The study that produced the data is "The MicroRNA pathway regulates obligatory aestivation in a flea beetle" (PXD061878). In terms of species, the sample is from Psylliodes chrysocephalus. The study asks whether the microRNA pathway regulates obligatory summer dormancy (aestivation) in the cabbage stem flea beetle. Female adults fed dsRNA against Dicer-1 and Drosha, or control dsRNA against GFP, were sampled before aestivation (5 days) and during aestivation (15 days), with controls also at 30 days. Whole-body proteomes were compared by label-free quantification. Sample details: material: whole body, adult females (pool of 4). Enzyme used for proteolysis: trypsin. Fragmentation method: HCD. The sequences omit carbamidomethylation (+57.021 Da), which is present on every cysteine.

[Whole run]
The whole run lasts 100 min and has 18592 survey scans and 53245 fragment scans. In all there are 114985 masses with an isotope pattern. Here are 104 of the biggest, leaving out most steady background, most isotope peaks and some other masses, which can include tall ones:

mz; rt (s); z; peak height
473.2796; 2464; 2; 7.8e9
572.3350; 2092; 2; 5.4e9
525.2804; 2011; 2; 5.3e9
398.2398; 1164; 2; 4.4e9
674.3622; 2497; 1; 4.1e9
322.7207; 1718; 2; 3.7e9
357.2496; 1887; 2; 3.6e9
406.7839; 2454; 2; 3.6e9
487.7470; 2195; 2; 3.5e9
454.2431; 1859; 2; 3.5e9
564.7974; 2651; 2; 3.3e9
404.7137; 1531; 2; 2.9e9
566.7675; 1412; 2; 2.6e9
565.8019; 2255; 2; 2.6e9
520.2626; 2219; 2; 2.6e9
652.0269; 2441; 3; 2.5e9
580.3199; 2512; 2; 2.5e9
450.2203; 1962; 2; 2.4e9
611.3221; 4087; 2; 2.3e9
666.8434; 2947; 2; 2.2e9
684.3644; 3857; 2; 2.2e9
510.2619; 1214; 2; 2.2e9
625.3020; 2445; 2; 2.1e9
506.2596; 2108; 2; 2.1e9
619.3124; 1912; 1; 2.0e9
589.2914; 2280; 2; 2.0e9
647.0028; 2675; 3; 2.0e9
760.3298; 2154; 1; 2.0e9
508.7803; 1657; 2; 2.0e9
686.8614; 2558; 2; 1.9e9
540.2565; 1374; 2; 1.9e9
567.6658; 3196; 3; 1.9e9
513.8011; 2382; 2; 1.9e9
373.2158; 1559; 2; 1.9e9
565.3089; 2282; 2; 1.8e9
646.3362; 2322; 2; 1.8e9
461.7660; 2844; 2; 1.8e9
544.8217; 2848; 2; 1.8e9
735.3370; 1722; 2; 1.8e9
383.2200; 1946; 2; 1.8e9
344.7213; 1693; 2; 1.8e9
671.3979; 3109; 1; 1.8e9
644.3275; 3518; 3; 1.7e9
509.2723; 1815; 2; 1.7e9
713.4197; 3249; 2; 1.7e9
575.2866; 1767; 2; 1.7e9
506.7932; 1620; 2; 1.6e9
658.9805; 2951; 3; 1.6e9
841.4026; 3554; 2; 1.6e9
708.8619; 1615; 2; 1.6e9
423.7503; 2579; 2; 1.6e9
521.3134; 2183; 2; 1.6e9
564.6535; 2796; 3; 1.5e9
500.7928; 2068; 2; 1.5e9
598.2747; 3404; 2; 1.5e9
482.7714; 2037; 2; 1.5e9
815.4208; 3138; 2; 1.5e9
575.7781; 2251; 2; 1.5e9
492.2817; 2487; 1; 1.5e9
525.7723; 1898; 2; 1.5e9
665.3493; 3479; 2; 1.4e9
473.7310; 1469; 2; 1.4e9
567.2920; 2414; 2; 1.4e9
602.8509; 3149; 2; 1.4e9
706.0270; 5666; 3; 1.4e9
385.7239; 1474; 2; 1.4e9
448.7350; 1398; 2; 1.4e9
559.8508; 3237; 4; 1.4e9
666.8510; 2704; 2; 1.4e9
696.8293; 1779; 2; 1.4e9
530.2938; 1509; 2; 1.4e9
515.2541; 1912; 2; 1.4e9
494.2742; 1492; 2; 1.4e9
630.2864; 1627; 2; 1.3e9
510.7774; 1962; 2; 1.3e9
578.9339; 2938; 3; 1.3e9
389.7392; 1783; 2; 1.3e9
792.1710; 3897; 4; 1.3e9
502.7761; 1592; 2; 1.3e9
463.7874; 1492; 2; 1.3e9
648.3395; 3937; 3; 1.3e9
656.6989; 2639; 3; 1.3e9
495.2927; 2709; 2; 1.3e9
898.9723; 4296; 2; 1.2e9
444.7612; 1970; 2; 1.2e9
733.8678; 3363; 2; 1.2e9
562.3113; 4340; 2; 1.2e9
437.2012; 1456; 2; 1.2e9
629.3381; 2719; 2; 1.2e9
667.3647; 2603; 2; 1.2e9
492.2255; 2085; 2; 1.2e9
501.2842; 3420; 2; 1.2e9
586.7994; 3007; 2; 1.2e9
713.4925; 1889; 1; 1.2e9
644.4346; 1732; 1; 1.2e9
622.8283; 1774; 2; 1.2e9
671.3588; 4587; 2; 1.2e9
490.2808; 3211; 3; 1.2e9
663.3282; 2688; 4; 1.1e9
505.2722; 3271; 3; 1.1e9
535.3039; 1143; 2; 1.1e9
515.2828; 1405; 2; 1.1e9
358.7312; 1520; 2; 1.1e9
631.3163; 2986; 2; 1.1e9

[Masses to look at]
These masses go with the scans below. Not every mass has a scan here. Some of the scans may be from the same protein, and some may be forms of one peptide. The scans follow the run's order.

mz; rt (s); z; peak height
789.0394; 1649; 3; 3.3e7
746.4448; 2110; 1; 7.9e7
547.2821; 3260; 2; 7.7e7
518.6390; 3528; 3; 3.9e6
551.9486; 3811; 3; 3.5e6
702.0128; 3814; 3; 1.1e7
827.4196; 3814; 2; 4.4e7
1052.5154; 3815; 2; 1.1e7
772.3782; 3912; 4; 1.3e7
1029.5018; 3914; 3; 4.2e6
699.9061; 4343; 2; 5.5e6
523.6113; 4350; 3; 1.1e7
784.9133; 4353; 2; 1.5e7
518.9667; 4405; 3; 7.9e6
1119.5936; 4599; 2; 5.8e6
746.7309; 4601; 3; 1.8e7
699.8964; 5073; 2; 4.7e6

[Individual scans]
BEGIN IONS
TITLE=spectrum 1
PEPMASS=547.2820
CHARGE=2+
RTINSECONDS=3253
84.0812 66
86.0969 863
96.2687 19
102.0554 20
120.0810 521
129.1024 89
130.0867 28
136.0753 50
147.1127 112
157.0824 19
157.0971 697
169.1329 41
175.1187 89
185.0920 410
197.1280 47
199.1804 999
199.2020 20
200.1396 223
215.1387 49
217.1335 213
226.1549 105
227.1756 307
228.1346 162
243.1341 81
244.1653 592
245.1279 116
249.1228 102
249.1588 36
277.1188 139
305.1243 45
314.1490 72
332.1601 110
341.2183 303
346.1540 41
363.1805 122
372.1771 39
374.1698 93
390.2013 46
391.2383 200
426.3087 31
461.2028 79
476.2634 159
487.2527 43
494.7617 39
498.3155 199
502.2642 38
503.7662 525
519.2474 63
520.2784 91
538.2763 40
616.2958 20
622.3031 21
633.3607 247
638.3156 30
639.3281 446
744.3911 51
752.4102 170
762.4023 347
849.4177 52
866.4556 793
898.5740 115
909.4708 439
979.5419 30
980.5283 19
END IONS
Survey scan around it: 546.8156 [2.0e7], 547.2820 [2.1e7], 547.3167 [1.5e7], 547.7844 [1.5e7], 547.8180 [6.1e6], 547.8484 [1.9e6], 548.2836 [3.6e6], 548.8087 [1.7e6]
Peptide: SPFELEFPK
Confidence: confident, 99%
From: Uncharacterized protein (PSYICH_LOCUS5550, A0A9P0GCF3)
Identified fragments: 147.11 y1+ | 244.17 y2+ | 391.24 y3+ | 520.28 y4+ | 633.36 y5+ | 762.40 y6+ | 909.47 y7+ | 503.77 y8++ | 185.09 b2+ | 332.16 b3+ | 461.20 b4+ | 129.10 y1-H2O+ | 130.09 y1-NH3+ | 226.15 y2-H2O+ | 502.26 y4-H2O+ | 744.39 y6-H2O+ | 494.76 y8-H2O++ | 314.15 b3-H2O+ | 157.10 a2+ | 538.28 prec-H2O++ | 215.14 int EL-CO | 217.13 int PF-CO | 243.13 int EL | 245.13 int PF | 249.12 int FE-CO | 277.12 int FE | 372.18 int ELE | 374.17 int PFE | 390.20 int FEL | 487.25 int PFEL | 519.25 int FELE | 616.30 int PFELE | 84.08 imm(K-NH3) | 86.10 imm(L/I) | 102.06 imm(E) | 120.08 imm(F)
Another precursor seems to contribute: LINIYLGMR (2+, m/z 546.82): 175.12 y1+ | 227.18 b2+ | 341.22 b3+ | 363.18 y3+ | 476.26 y4+ | 639.33 y5+ | 752.41 y6+ | 866.46 y7+ | 979.54 y8+

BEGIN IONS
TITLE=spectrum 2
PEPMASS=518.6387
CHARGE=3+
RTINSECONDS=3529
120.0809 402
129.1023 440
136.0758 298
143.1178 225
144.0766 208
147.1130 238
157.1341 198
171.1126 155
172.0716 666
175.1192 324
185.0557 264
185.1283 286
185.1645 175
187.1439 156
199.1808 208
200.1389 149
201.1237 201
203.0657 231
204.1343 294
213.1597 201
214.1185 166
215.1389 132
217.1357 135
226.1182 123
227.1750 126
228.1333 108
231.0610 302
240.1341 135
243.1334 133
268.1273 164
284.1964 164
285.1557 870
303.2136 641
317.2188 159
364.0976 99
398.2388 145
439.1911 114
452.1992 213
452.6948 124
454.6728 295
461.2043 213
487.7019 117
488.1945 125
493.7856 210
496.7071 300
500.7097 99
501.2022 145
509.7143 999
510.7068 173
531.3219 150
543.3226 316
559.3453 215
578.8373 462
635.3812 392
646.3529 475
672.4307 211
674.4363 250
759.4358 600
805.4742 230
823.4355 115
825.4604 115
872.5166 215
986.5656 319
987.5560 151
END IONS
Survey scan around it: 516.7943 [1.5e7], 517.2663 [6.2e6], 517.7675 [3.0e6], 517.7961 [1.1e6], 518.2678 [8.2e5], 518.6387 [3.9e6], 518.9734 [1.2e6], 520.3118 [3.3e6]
Peptide: NGLLAVNILDIDKR
Confidence: confident, 99%
From: Uncharacterized protein (PSYICH_LOCUS5550, A0A9P0GCF3)
Identified fragments: 175.12 y1+ | 303.21 y2+ | 531.32 y4+ | 646.35 y5+ | 759.44 y6+ | 872.52 y7+ | 986.57 y8+ | 493.79 y8++ | 543.32 y9++ | 578.84 y10++ | 635.38 y11++ | 172.07 b2+ | 285.16 b3+ | 398.24 b4+ | 268.13 b3-NH3+ | 144.08 a2+ | 284.20 int GLL

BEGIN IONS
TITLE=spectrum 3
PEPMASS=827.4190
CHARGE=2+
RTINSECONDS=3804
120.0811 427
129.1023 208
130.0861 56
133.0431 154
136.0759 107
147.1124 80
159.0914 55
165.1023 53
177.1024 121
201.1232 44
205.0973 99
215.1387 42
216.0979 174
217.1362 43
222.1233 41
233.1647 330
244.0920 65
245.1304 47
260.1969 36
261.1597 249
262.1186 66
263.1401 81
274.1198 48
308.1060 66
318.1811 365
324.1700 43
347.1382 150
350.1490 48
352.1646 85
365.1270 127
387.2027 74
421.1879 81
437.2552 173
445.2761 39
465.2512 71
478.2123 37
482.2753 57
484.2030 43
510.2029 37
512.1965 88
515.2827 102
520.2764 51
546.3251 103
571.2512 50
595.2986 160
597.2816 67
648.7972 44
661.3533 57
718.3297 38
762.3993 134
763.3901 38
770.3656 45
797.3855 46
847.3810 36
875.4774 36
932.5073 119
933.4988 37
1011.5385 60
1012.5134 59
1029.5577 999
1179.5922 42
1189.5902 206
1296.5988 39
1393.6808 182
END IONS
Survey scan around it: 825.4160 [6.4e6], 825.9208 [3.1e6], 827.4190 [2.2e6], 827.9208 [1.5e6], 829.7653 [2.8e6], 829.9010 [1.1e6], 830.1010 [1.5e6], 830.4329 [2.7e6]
Peptide: IFGFCPGLTDTNALK
Confidence: confident, 99%
From: Uncharacterized protein (PSYICH_LOCUS5550, A0A9P0GCF3)
Identified fragments: 147.11 y1+ | 260.20 y2+ | 445.28 y4+ | 546.33 y5+ | 661.35 y6+ | 762.40 y7+ | 875.48 y8+ | 932.51 y9+ | 1029.56 y10+ | 515.28 y10++ | 1189.59 y11+ | 595.30 y11++ | 1393.68 y13+ | 261.16 b2+ | 318.18 b3+ | 465.25 b4+ | 129.10 y1-H2O+ | 130.09 y1-NH3+ | 1011.54 y10-H2O+ | 233.16 a2+ | 437.26 a4+ | 177.10 int FG-CO | 205.10 int FG | 215.14 int LT | 216.10 int TN | 308.11 int FC | 352.16 int FGF | 365.13 int GFC | 512.20 int FGFC | 120.08 imm(F) | 133.04 imm(C(cam))

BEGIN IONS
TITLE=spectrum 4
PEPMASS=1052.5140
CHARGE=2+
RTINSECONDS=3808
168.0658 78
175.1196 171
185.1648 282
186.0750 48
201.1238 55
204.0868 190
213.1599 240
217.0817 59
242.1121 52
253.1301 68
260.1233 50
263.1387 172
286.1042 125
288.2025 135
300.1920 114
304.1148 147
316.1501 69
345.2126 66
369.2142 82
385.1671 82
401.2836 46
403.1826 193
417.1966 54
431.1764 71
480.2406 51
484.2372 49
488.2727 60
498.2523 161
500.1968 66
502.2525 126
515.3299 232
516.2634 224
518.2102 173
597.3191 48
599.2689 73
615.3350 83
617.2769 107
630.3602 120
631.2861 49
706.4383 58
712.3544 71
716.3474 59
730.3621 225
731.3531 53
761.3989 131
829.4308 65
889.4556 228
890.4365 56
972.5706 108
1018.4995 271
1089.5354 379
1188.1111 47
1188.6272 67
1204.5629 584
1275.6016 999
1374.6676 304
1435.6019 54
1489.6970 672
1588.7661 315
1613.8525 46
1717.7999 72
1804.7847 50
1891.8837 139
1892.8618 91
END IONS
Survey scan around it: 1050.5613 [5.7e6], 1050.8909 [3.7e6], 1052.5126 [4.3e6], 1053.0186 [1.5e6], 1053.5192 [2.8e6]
Peptide: VISSEVDVADAEQMDNILR
Confidence: confident, 99%
From: Uncharacterized protein (PSYICH_LOCUS5550, A0A9P0GCF3)
Identified fragments: 175.12 y1+ | 288.20 y2+ | 401.28 y3+ | 515.33 y4+ | 630.36 y5+ | 761.40 y6+ | 889.46 y7+ | 1018.50 y8+ | 1089.54 y9+ | 1204.56 y10+ | 1275.60 y11+ | 1374.67 y12+ | 1489.70 y13+ | 1588.77 y14+ | 1717.80 y15+ | 1891.88 y17+ | 213.16 b2+ | 300.19 b3+ | 516.26 b5+ | 615.34 b6+ | 730.36 b7+ | 829.43 b8+ | 369.21 b4-H2O+ | 498.25 b5-H2O+ | 597.32 b6-H2O+ | 712.35 b7-H2O+ | 185.16 a2+ | 488.27 a5+ | 201.12 int IS | 217.08 int SE | 286.10 int SSE-H2O | 304.11 int SSE | 316.15 int SEV | 403.18 int SSEV | 417.20 int ISSE | 431.18 int SEVD

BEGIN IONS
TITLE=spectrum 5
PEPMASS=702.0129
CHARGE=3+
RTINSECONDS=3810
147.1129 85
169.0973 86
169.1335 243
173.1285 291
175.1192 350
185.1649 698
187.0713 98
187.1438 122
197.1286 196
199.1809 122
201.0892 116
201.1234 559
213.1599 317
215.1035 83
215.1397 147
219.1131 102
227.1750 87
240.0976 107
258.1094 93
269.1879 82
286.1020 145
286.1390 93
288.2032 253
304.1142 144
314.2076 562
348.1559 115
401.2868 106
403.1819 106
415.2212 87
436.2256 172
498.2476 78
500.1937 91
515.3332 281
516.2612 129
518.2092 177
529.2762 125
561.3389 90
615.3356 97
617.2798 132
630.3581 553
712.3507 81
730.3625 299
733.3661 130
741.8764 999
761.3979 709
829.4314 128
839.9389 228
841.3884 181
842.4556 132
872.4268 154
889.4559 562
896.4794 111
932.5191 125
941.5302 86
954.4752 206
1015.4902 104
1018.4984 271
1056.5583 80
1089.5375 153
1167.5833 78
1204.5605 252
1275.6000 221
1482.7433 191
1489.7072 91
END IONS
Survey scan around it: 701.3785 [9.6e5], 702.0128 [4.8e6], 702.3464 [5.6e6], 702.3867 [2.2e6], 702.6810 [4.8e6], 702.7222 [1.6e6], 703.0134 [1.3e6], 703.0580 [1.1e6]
The same neutral mass as scan 4, in a different charge state and at about the same time. Recurring here: scan 4's y5+, y6+, y7+, y8+, y9+, y10+, y11+ and y13+.
Peptide: VISSEVDVADAEQMDNILR
Confidence: confident, 99%
From: Uncharacterized protein (PSYICH_LOCUS5550, A0A9P0GCF3)
Identified fragments: 175.12 y1+ | 288.20 y2+ | 401.29 y3+ | 515.33 y4+ | 630.36 y5+ | 761.40 y6+ | 889.46 y7+ | 1018.50 y8+ | 1089.54 y9+ | 1204.56 y10+ | 1275.60 y11+ | 1489.71 y13+ | 213.16 b2+ | 516.26 b5+ | 615.34 b6+ | 730.36 b7+ | 829.43 b8+ | 1015.49 b10+ | 872.43 y7-NH3+ | 436.23 y7-H2O++ | 712.35 b7-H2O+ | 185.16 a2+ | 173.13 int IS-CO | 187.07 int AD | 199.18 int IL-CO | 201.09 int AE | 201.12 int IS | 215.10 int VD | 227.18 int IL | 240.10 int EQ-H2O | 258.11 int EQ | 286.10 int SSE-H2O | 286.14 int DVA | 304.11 int SSE | 403.18 int SSEV

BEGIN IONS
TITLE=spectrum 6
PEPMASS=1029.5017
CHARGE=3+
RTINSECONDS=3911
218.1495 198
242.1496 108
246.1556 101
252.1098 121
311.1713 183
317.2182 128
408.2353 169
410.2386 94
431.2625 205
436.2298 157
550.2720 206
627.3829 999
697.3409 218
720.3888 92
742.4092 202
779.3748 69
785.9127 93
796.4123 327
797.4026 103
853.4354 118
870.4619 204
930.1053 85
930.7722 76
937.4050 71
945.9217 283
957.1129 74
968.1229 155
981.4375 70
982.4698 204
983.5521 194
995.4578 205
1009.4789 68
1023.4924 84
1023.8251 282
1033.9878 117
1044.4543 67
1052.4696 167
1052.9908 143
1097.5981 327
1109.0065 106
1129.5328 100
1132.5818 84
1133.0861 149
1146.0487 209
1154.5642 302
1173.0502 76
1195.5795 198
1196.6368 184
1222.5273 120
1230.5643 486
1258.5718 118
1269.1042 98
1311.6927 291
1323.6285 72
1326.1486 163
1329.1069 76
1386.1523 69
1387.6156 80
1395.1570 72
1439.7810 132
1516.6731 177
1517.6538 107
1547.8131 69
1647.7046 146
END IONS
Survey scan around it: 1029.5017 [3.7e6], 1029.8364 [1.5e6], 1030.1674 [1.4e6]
Peptide: AINHNFVGEFEEEMKDVNLQDPVNVAK
Confidence: confident, 99%
From: Uncharacterized protein (PSYICH_LOCUS5550, A0A9P0GCF3)
Identified fragments: 218.15 y2+ | 317.22 y3+ | 431.26 y4+ | 627.38 y6+ | 742.41 y7+ | 870.46 y8+ | 983.55 y9+ | 1097.60 y10+ | 1311.69 y12+ | 1439.78 y13+ | 720.39 y13++ | 785.91 y14++ | 1146.05 y20++ | 1195.58 y21++ | 1269.10 y22++ | 1326.15 y23++ | 968.12 y25+++ | 436.23 b4+ | 550.27 b5+ | 697.34 b6+ | 796.41 b7+ | 853.44 b8+ | 982.47 b9+ | 1129.53 b10+ | 1258.57 b11+ | 1387.62 b12+ | 1516.67 b13+ | 1647.70 b14+ | 945.92 b16++ | 995.46 b17++ | 1052.47 b18++ | 1109.01 b19++ | 1173.05 b20++ | 1230.56 b21++ | 1386.15 y24-NH3++ | 779.37 b7-NH3+ | 937.41 b16-NH3++ | 408.24 a4+ | 1023.49 prec-H2O+++ | 1023.83 prec-NH3+++ | 242.15 int LQ | 252.11 int NH | 311.17 int PVN | 410.24 int PVNV

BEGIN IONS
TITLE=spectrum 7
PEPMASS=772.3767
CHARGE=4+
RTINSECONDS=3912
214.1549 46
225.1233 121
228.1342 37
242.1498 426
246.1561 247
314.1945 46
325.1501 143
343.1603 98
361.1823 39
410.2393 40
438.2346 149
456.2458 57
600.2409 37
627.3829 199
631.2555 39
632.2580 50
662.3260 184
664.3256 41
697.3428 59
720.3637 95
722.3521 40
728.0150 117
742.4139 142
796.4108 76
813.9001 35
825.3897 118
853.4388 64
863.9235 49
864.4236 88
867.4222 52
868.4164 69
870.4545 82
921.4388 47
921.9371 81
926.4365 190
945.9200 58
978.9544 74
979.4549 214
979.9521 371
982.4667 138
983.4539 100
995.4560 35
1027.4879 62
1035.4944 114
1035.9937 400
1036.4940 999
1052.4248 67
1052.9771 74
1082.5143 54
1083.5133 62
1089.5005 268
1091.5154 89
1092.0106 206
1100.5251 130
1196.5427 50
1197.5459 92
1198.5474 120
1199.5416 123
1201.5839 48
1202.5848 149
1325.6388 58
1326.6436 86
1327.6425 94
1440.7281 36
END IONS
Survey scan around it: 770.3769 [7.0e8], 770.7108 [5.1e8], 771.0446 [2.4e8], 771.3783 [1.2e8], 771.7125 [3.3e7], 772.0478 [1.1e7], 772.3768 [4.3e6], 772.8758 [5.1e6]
Same neutral mass as scan 6, at another charge and at about the same time. The peaks in common include scan 6's b6+, b7+, b8+, b9+, b16++, b17++, y6+ and y7+.
Peptide: AINHNFVGEFEEEMKDVNLQDPVNVAK
Confidence: fairly confident, 90%
From: Uncharacterized protein (PSYICH_LOCUS5550, A0A9P0GCF3)
Identified fragments: 627.38 y6+ | 314.19 y6++ | 742.41 y7+ | 697.34 b6+ | 796.41 b7+ | 853.44 b8+ | 982.47 b9+ | 945.92 b16++ | 995.46 b17++

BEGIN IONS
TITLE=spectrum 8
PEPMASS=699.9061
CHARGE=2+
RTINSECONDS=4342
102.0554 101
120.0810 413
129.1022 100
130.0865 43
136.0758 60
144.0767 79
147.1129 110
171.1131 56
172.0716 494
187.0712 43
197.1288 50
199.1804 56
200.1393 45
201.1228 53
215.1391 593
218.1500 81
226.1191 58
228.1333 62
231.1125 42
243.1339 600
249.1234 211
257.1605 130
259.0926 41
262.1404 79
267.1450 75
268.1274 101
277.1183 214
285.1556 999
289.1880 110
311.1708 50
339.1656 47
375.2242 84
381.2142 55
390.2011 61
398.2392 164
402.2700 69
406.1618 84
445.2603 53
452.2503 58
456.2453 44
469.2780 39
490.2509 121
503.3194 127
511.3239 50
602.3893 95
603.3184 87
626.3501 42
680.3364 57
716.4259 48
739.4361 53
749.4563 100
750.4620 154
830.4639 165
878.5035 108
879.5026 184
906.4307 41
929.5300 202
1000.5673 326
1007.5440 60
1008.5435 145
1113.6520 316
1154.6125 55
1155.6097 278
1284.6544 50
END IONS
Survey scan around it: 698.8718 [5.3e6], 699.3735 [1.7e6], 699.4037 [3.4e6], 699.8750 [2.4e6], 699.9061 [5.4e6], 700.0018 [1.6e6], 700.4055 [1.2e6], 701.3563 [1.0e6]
Peptide: NGLLAVNILDIDK as its M+1 isotope
Confidence: confident, 99%
From: Uncharacterized protein (PSYICH_LOCUS5550, A0A9P0GCF3)
Identified fragments: 147.11 y1+ | 262.14 y2+ | 375.22 y3+ | 490.25 y4+ | 716.43 y6+ | 830.46 y7+ | 929.53 y8+ | 1000.57 y9+ | 1113.65 y10+ | 172.07 b2+ | 285.16 b3+ | 398.24 b4+ | 469.28 b5+ | 129.10 y1-H2O+ | 130.09 y1-NH3+ | 267.15 b3-H2O+ | 268.13 b3-NH3+ | 381.21 b4-NH3+ | 452.25 b5-NH3+ | 144.08 a2+ | 257.16 a3+ | 171.11 int GL | 200.14 int NI-CO | 228.13 int NI | 456.25 int NILD

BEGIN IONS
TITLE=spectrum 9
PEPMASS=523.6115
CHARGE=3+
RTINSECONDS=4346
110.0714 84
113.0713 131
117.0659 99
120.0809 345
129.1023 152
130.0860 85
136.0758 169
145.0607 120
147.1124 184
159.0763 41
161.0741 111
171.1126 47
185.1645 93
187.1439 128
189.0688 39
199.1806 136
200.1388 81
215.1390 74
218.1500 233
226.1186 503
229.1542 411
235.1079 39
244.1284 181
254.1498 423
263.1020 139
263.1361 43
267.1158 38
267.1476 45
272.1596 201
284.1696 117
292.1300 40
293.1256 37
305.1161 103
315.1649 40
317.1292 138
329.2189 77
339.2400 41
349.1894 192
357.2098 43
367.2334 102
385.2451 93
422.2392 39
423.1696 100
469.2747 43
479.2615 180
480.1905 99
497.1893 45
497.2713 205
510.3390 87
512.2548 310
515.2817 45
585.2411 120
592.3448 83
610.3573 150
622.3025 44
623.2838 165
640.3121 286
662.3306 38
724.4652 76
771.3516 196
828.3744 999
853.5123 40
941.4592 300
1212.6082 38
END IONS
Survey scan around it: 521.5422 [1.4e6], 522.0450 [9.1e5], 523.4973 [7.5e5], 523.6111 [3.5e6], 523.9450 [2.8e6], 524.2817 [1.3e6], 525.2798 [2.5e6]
Peptide: GSVIGTLLGMQYMAK
Confidence: confident, 99%
From: Uncharacterized protein (PSYICH_LOCUS5550, A0A9P0GCF3)
Identified fragments: 147.11 y1+ | 218.15 y2+ | 349.19 y3+ | 512.25 y4+ | 640.31 y5+ | 771.35 y6+ | 828.37 y7+ | 941.46 y8+ | 1212.61 y11+ | 145.06 b2+ | 244.13 b3+ | 357.21 b4+ | 515.28 b6+ | 129.10 y1-H2O+ | 130.09 y1-NH3+ | 200.14 y2-H2O+ | 623.28 y5-NH3+ | 226.12 b3-H2O+ | 497.27 b6-H2O+ | 610.36 b7-H2O+ | 117.07 a2+ | 329.22 a4+ | 159.08 int GT | 161.07 int GM-CO | 171.11 int IG | 187.14 int TL-CO | 189.07 int GM | 215.14 int TL | 254.15 int IGT-H2O | 272.16 int IGT | 292.13 int QY | 317.13 int GMQ | 385.25 int IGTL | 423.17 int MQY | 480.19 int GMQY | 136.08 imm(Y)

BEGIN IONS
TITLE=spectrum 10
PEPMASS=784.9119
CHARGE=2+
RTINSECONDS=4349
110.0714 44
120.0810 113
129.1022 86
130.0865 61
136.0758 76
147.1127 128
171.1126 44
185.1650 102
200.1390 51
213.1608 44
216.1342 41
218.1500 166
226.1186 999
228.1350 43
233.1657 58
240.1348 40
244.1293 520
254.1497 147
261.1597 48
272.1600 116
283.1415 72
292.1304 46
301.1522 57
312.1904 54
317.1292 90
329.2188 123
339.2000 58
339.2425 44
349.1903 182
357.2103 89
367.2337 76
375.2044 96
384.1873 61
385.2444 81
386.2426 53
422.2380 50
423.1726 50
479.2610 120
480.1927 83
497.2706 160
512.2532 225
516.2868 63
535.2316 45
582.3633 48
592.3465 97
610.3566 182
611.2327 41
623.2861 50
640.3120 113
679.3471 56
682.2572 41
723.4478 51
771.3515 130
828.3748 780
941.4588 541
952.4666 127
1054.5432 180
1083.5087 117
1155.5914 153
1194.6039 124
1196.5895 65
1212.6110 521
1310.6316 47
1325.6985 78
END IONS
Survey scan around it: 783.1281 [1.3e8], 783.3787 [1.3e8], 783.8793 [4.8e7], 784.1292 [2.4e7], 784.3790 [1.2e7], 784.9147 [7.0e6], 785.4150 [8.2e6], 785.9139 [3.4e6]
Same neutral mass as scan 9, at another charge and at about the same time. The peaks in common include scan 9's y2+, y3+, y4+, y5+, y6+, y7+, y8+ and y11+.
Peptide: GSVIGTLLGMQYMAK
Confidence: confident, 99%
From: Uncharacterized protein (PSYICH_LOCUS5550, A0A9P0GCF3)
Identified fragments: 147.11 y1+ | 218.15 y2+ | 349.19 y3+ | 512.25 y4+ | 640.31 y5+ | 771.35 y6+ | 828.37 y7+ | 941.46 y8+ | 1054.54 y9+ | 1155.59 y10+ | 1212.61 y11+ | 1325.70 y12+ | 244.13 b3+ | 357.21 b4+ | 129.10 y1-H2O+ | 130.09 y1-NH3+ | 200.14 y2-H2O+ | 623.29 y5-NH3+ | 1194.60 y11-H2O+ | 226.12 b3-H2O+ | 339.20 b4-H2O+ | 497.27 b6-H2O+ | 610.36 b7-H2O+ | 216.13 a3+ | 329.22 a4+ | 171.11 int IG | 185.17 int VI-CO | 213.16 int VI | 254.15 int IGT-H2O | 272.16 int IGT | 292.13 int QY | 317.13 int GMQ | 385.24 int IGTL | 423.17 int MQY | 480.19 int GMQY | 136.08 imm(Y)

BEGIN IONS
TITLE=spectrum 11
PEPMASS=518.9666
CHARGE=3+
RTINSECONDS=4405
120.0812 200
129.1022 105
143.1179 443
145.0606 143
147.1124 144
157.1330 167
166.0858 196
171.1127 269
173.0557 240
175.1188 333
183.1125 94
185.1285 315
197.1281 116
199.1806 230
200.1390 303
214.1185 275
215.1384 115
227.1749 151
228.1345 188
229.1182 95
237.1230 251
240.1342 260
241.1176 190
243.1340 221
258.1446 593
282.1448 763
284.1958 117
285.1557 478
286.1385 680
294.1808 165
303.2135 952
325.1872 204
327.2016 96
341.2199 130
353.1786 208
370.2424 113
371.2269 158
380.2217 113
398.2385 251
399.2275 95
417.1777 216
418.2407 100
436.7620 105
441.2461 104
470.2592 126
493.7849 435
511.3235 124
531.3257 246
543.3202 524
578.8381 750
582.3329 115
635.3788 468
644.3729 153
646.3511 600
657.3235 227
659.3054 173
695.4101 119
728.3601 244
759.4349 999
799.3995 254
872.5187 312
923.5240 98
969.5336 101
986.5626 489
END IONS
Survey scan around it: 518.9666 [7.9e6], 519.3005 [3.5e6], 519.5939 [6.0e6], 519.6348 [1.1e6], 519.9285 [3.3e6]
Compared with scan 2, the neutral mass is about 0.98 Da heavier. Shared peaks include that scan's y5+, y6+, y7+, y8+, y8++, y9++, y10++ and y11++. Shifted by that mass: that scan's b2+ to 173.06, b3+ to 286.14, b4+ to 399.23.
Peptide: N[Deamidated]GLLAVNILDIDKR
Confidence: confident, 98%
From: Uncharacterized protein (PSYICH_LOCUS5550, A0A9P0GCF3)
Identified fragments: 175.12 y1+ | 303.21 y2+ | 418.24 y3+ | 531.33 y4+ | 646.35 y5+ | 759.43 y6+ | 380.22 y6++ | 872.52 y7+ | 436.76 y7++ | 986.56 y8+ | 493.78 y8++ | 543.32 y9++ | 578.84 y10++ | 635.38 y11++ | 173.06 b2+ | 286.14 b3+ | 399.23 b4+ | 470.26 b5+ | 969.53 y8-NH3+ | 145.06 a2+ | 258.14 a3+ | 371.23 a4+ | 143.12 int GL-CO | 157.13 int LA-CO | 171.11 int GL | 185.13 int LA | 199.18 int LL-CO | 200.14 int NI-CO | 214.12 int VN | 227.17 int LL | 228.13 int NI | 229.12 int LD | 284.20 int GLL | 285.16 int AVN | 327.20 int VNI | 341.22 int NIL | 398.24 int LAVN

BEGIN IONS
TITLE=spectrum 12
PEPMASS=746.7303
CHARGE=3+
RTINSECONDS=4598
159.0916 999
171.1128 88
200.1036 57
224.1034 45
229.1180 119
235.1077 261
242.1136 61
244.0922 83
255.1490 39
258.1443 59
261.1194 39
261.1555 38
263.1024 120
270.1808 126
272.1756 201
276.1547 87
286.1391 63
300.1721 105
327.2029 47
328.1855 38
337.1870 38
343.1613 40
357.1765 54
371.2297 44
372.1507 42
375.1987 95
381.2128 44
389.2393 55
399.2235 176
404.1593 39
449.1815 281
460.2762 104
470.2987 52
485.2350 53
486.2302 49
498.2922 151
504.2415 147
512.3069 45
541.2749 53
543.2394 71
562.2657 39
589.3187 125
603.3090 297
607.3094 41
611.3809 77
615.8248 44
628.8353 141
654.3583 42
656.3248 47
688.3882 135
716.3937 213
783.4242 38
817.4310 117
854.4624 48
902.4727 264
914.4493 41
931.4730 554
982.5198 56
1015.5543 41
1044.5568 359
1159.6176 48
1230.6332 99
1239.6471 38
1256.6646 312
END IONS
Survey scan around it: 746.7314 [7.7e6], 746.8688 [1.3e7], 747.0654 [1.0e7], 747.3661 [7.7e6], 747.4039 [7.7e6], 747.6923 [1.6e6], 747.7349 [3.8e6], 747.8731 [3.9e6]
Peptide: GLVEVLGDAQPGSIWIVENNK
Confidence: confident, 99%
From: Uncharacterized protein (PSYICH_LOCUS5550, A0A9P0GCF3)
Identified fragments: 261.16 y2+ | 375.20 y3+ | 504.24 y4+ | 603.31 y5+ | 716.39 y6+ | 902.47 y7+ | 1015.55 y8+ | 1159.62 y10+ | 1256.66 y11+ | 628.84 y11++ | 171.11 b2+ | 270.18 b3+ | 399.22 b4+ | 498.29 b5+ | 611.38 b6+ | 783.42 b8+ | 854.46 b9+ | 982.52 b10+ | 486.23 y4-H2O+ | 1239.65 y11-NH3+ | 381.21 b4-H2O+ | 371.23 a4+ | 470.30 a5+ | 200.10 int AQ | 224.10 int PGS-H2O | 229.12 int VE | 242.11 int PGS | 244.09 int EN | 258.14 int GSI | 272.18 int IW-CO | 286.14 int LGD | 300.17 int IW | 328.19 int VEV | 343.16 int VEN | 357.18 int LGDA | 372.15 int GDAQ | 541.27 int PGSIW | 654.36 int PGSIWI | 159.09 imm(W)
Another precursor seems to contribute: DFWLNEVEAIEK (2+, m/z 746.87): 263.10 b2+ | 276.15 y2+ | 389.24 y3+ | 449.18 b3+ | 460.28 y4+ | 562.27 b4+ | 589.32 y5+ | 688.39 y6+ | 817.43 y7+ | 931.47 y8+ | 1044.56 y9+ | 1230.63 y10+

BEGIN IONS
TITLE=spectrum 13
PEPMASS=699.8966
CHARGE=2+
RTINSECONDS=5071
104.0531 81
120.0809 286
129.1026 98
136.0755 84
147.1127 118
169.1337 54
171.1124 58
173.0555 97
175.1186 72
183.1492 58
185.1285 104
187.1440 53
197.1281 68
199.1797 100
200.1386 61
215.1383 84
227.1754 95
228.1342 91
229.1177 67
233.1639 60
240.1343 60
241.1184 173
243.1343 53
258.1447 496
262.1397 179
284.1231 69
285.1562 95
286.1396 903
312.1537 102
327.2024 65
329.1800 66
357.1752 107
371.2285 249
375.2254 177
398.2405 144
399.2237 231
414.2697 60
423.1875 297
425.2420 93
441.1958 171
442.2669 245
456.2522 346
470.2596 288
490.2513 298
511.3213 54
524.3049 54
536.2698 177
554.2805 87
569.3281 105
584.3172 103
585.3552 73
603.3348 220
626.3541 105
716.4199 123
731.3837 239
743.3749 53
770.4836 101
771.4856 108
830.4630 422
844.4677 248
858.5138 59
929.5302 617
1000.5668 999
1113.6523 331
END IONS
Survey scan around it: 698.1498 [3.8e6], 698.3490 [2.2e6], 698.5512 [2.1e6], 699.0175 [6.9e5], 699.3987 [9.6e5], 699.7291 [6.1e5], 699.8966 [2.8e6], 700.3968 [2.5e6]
Against scan 11, this peptide measures about 156.10 Da lighter. Shared peaks include scan 11's b2+, b3+, b4+ and b5+. Shifted by that mass: that scan's y2+ to 147.11 (y1+ here), y3+ to 262.14 (y2+ here), y4+ to 375.23 (y3+ here), y5+ to 490.25 (y4+ here), y6+ to 603.33 (y5+ here).
Peptide: N[Deamidated]GLLAVNILDIDK
Confidence: confident, 98%
From: Uncharacterized protein (PSYICH_LOCUS5550, A0A9P0GCF3)
Identified fragments: 147.11 y1+ | 262.14 y2+ | 375.23 y3+ | 490.25 y4+ | 603.33 y5+ | 716.42 y6+ | 830.46 y7+ | 929.53 y8+ | 1000.57 y9+ | 1113.65 y10+ | 173.06 b2+ | 286.14 b3+ | 399.22 b4+ | 470.26 b5+ | 569.33 b6+ | 129.10 y1-H2O+ | 258.14 a3+ | 371.23 a4+ | 442.27 a5+ | 171.11 int GL | 185.13 int LA | 199.18 int LL-CO | 200.14 int NI-CO | 227.18 int LL | 228.13 int NI | 229.12 int LD | 285.16 int AVN | 327.20 int VNI | 398.24 int LAVN

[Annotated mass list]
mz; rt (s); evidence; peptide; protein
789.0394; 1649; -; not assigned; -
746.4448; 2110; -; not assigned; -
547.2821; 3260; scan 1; SPFELEFPK; Uncharacterized protein (A0A9P0GCF3)
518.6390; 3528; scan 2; NGLLAVNILDIDKR; Uncharacterized protein (A0A9P0GCF3)
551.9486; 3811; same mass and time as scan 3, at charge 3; IFGFCPGLTDTNALK; Uncharacterized protein (A0A9P0GCF3)
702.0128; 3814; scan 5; VISSEVDVADAEQMDNILR; Uncharacterized protein (A0A9P0GCF3)
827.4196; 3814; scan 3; IFGFCPGLTDTNALK; Uncharacterized protein (A0A9P0GCF3)
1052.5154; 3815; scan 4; VISSEVDVADAEQMDNILR; Uncharacterized protein (A0A9P0GCF3)
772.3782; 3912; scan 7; AINHNFVGEFEEEMKDVNLQDPVNVAK; Uncharacterized protein (A0A9P0GCF3)
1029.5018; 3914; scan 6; AINHNFVGEFEEEMKDVNLQDPVNVAK; Uncharacterized protein (A0A9P0GCF3)
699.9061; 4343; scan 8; NGLLAVNILDIDK as its M+1 isotope; Uncharacterized protein (A0A9P0GCF3)
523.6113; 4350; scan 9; GSVIGTLLGMQYMAK; Uncharacterized protein (A0A9P0GCF3)
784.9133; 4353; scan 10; GSVIGTLLGMQYMAK; Uncharacterized protein (A0A9P0GCF3)
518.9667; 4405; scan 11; N[Deamidated]GLLAVNILDIDKR; Uncharacterized protein (A0A9P0GCF3)
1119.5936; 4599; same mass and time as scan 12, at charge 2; GLVEVLGDAQPGSIWIVENNK; Uncharacterized protein (A0A9P0GCF3)
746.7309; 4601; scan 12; GLVEVLGDAQPGSIWIVENNK; Uncharacterized protein (A0A9P0GCF3)
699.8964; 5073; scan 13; N[Deamidated]GLLAVNILDIDK; Uncharacterized protein (A0A9P0GCF3)

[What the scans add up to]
- Scans 1, 2, 3, 4, 5, 6, 7, 8, 9, 10, 11, 12 and 13: 8 peptides of Uncharacterized protein (PSYICH_LOCUS5550, A0A9P0GCF3). These scans cover residues 65-78, 96-114, 148-162, 216-230 and 236-292 of its 317 residues.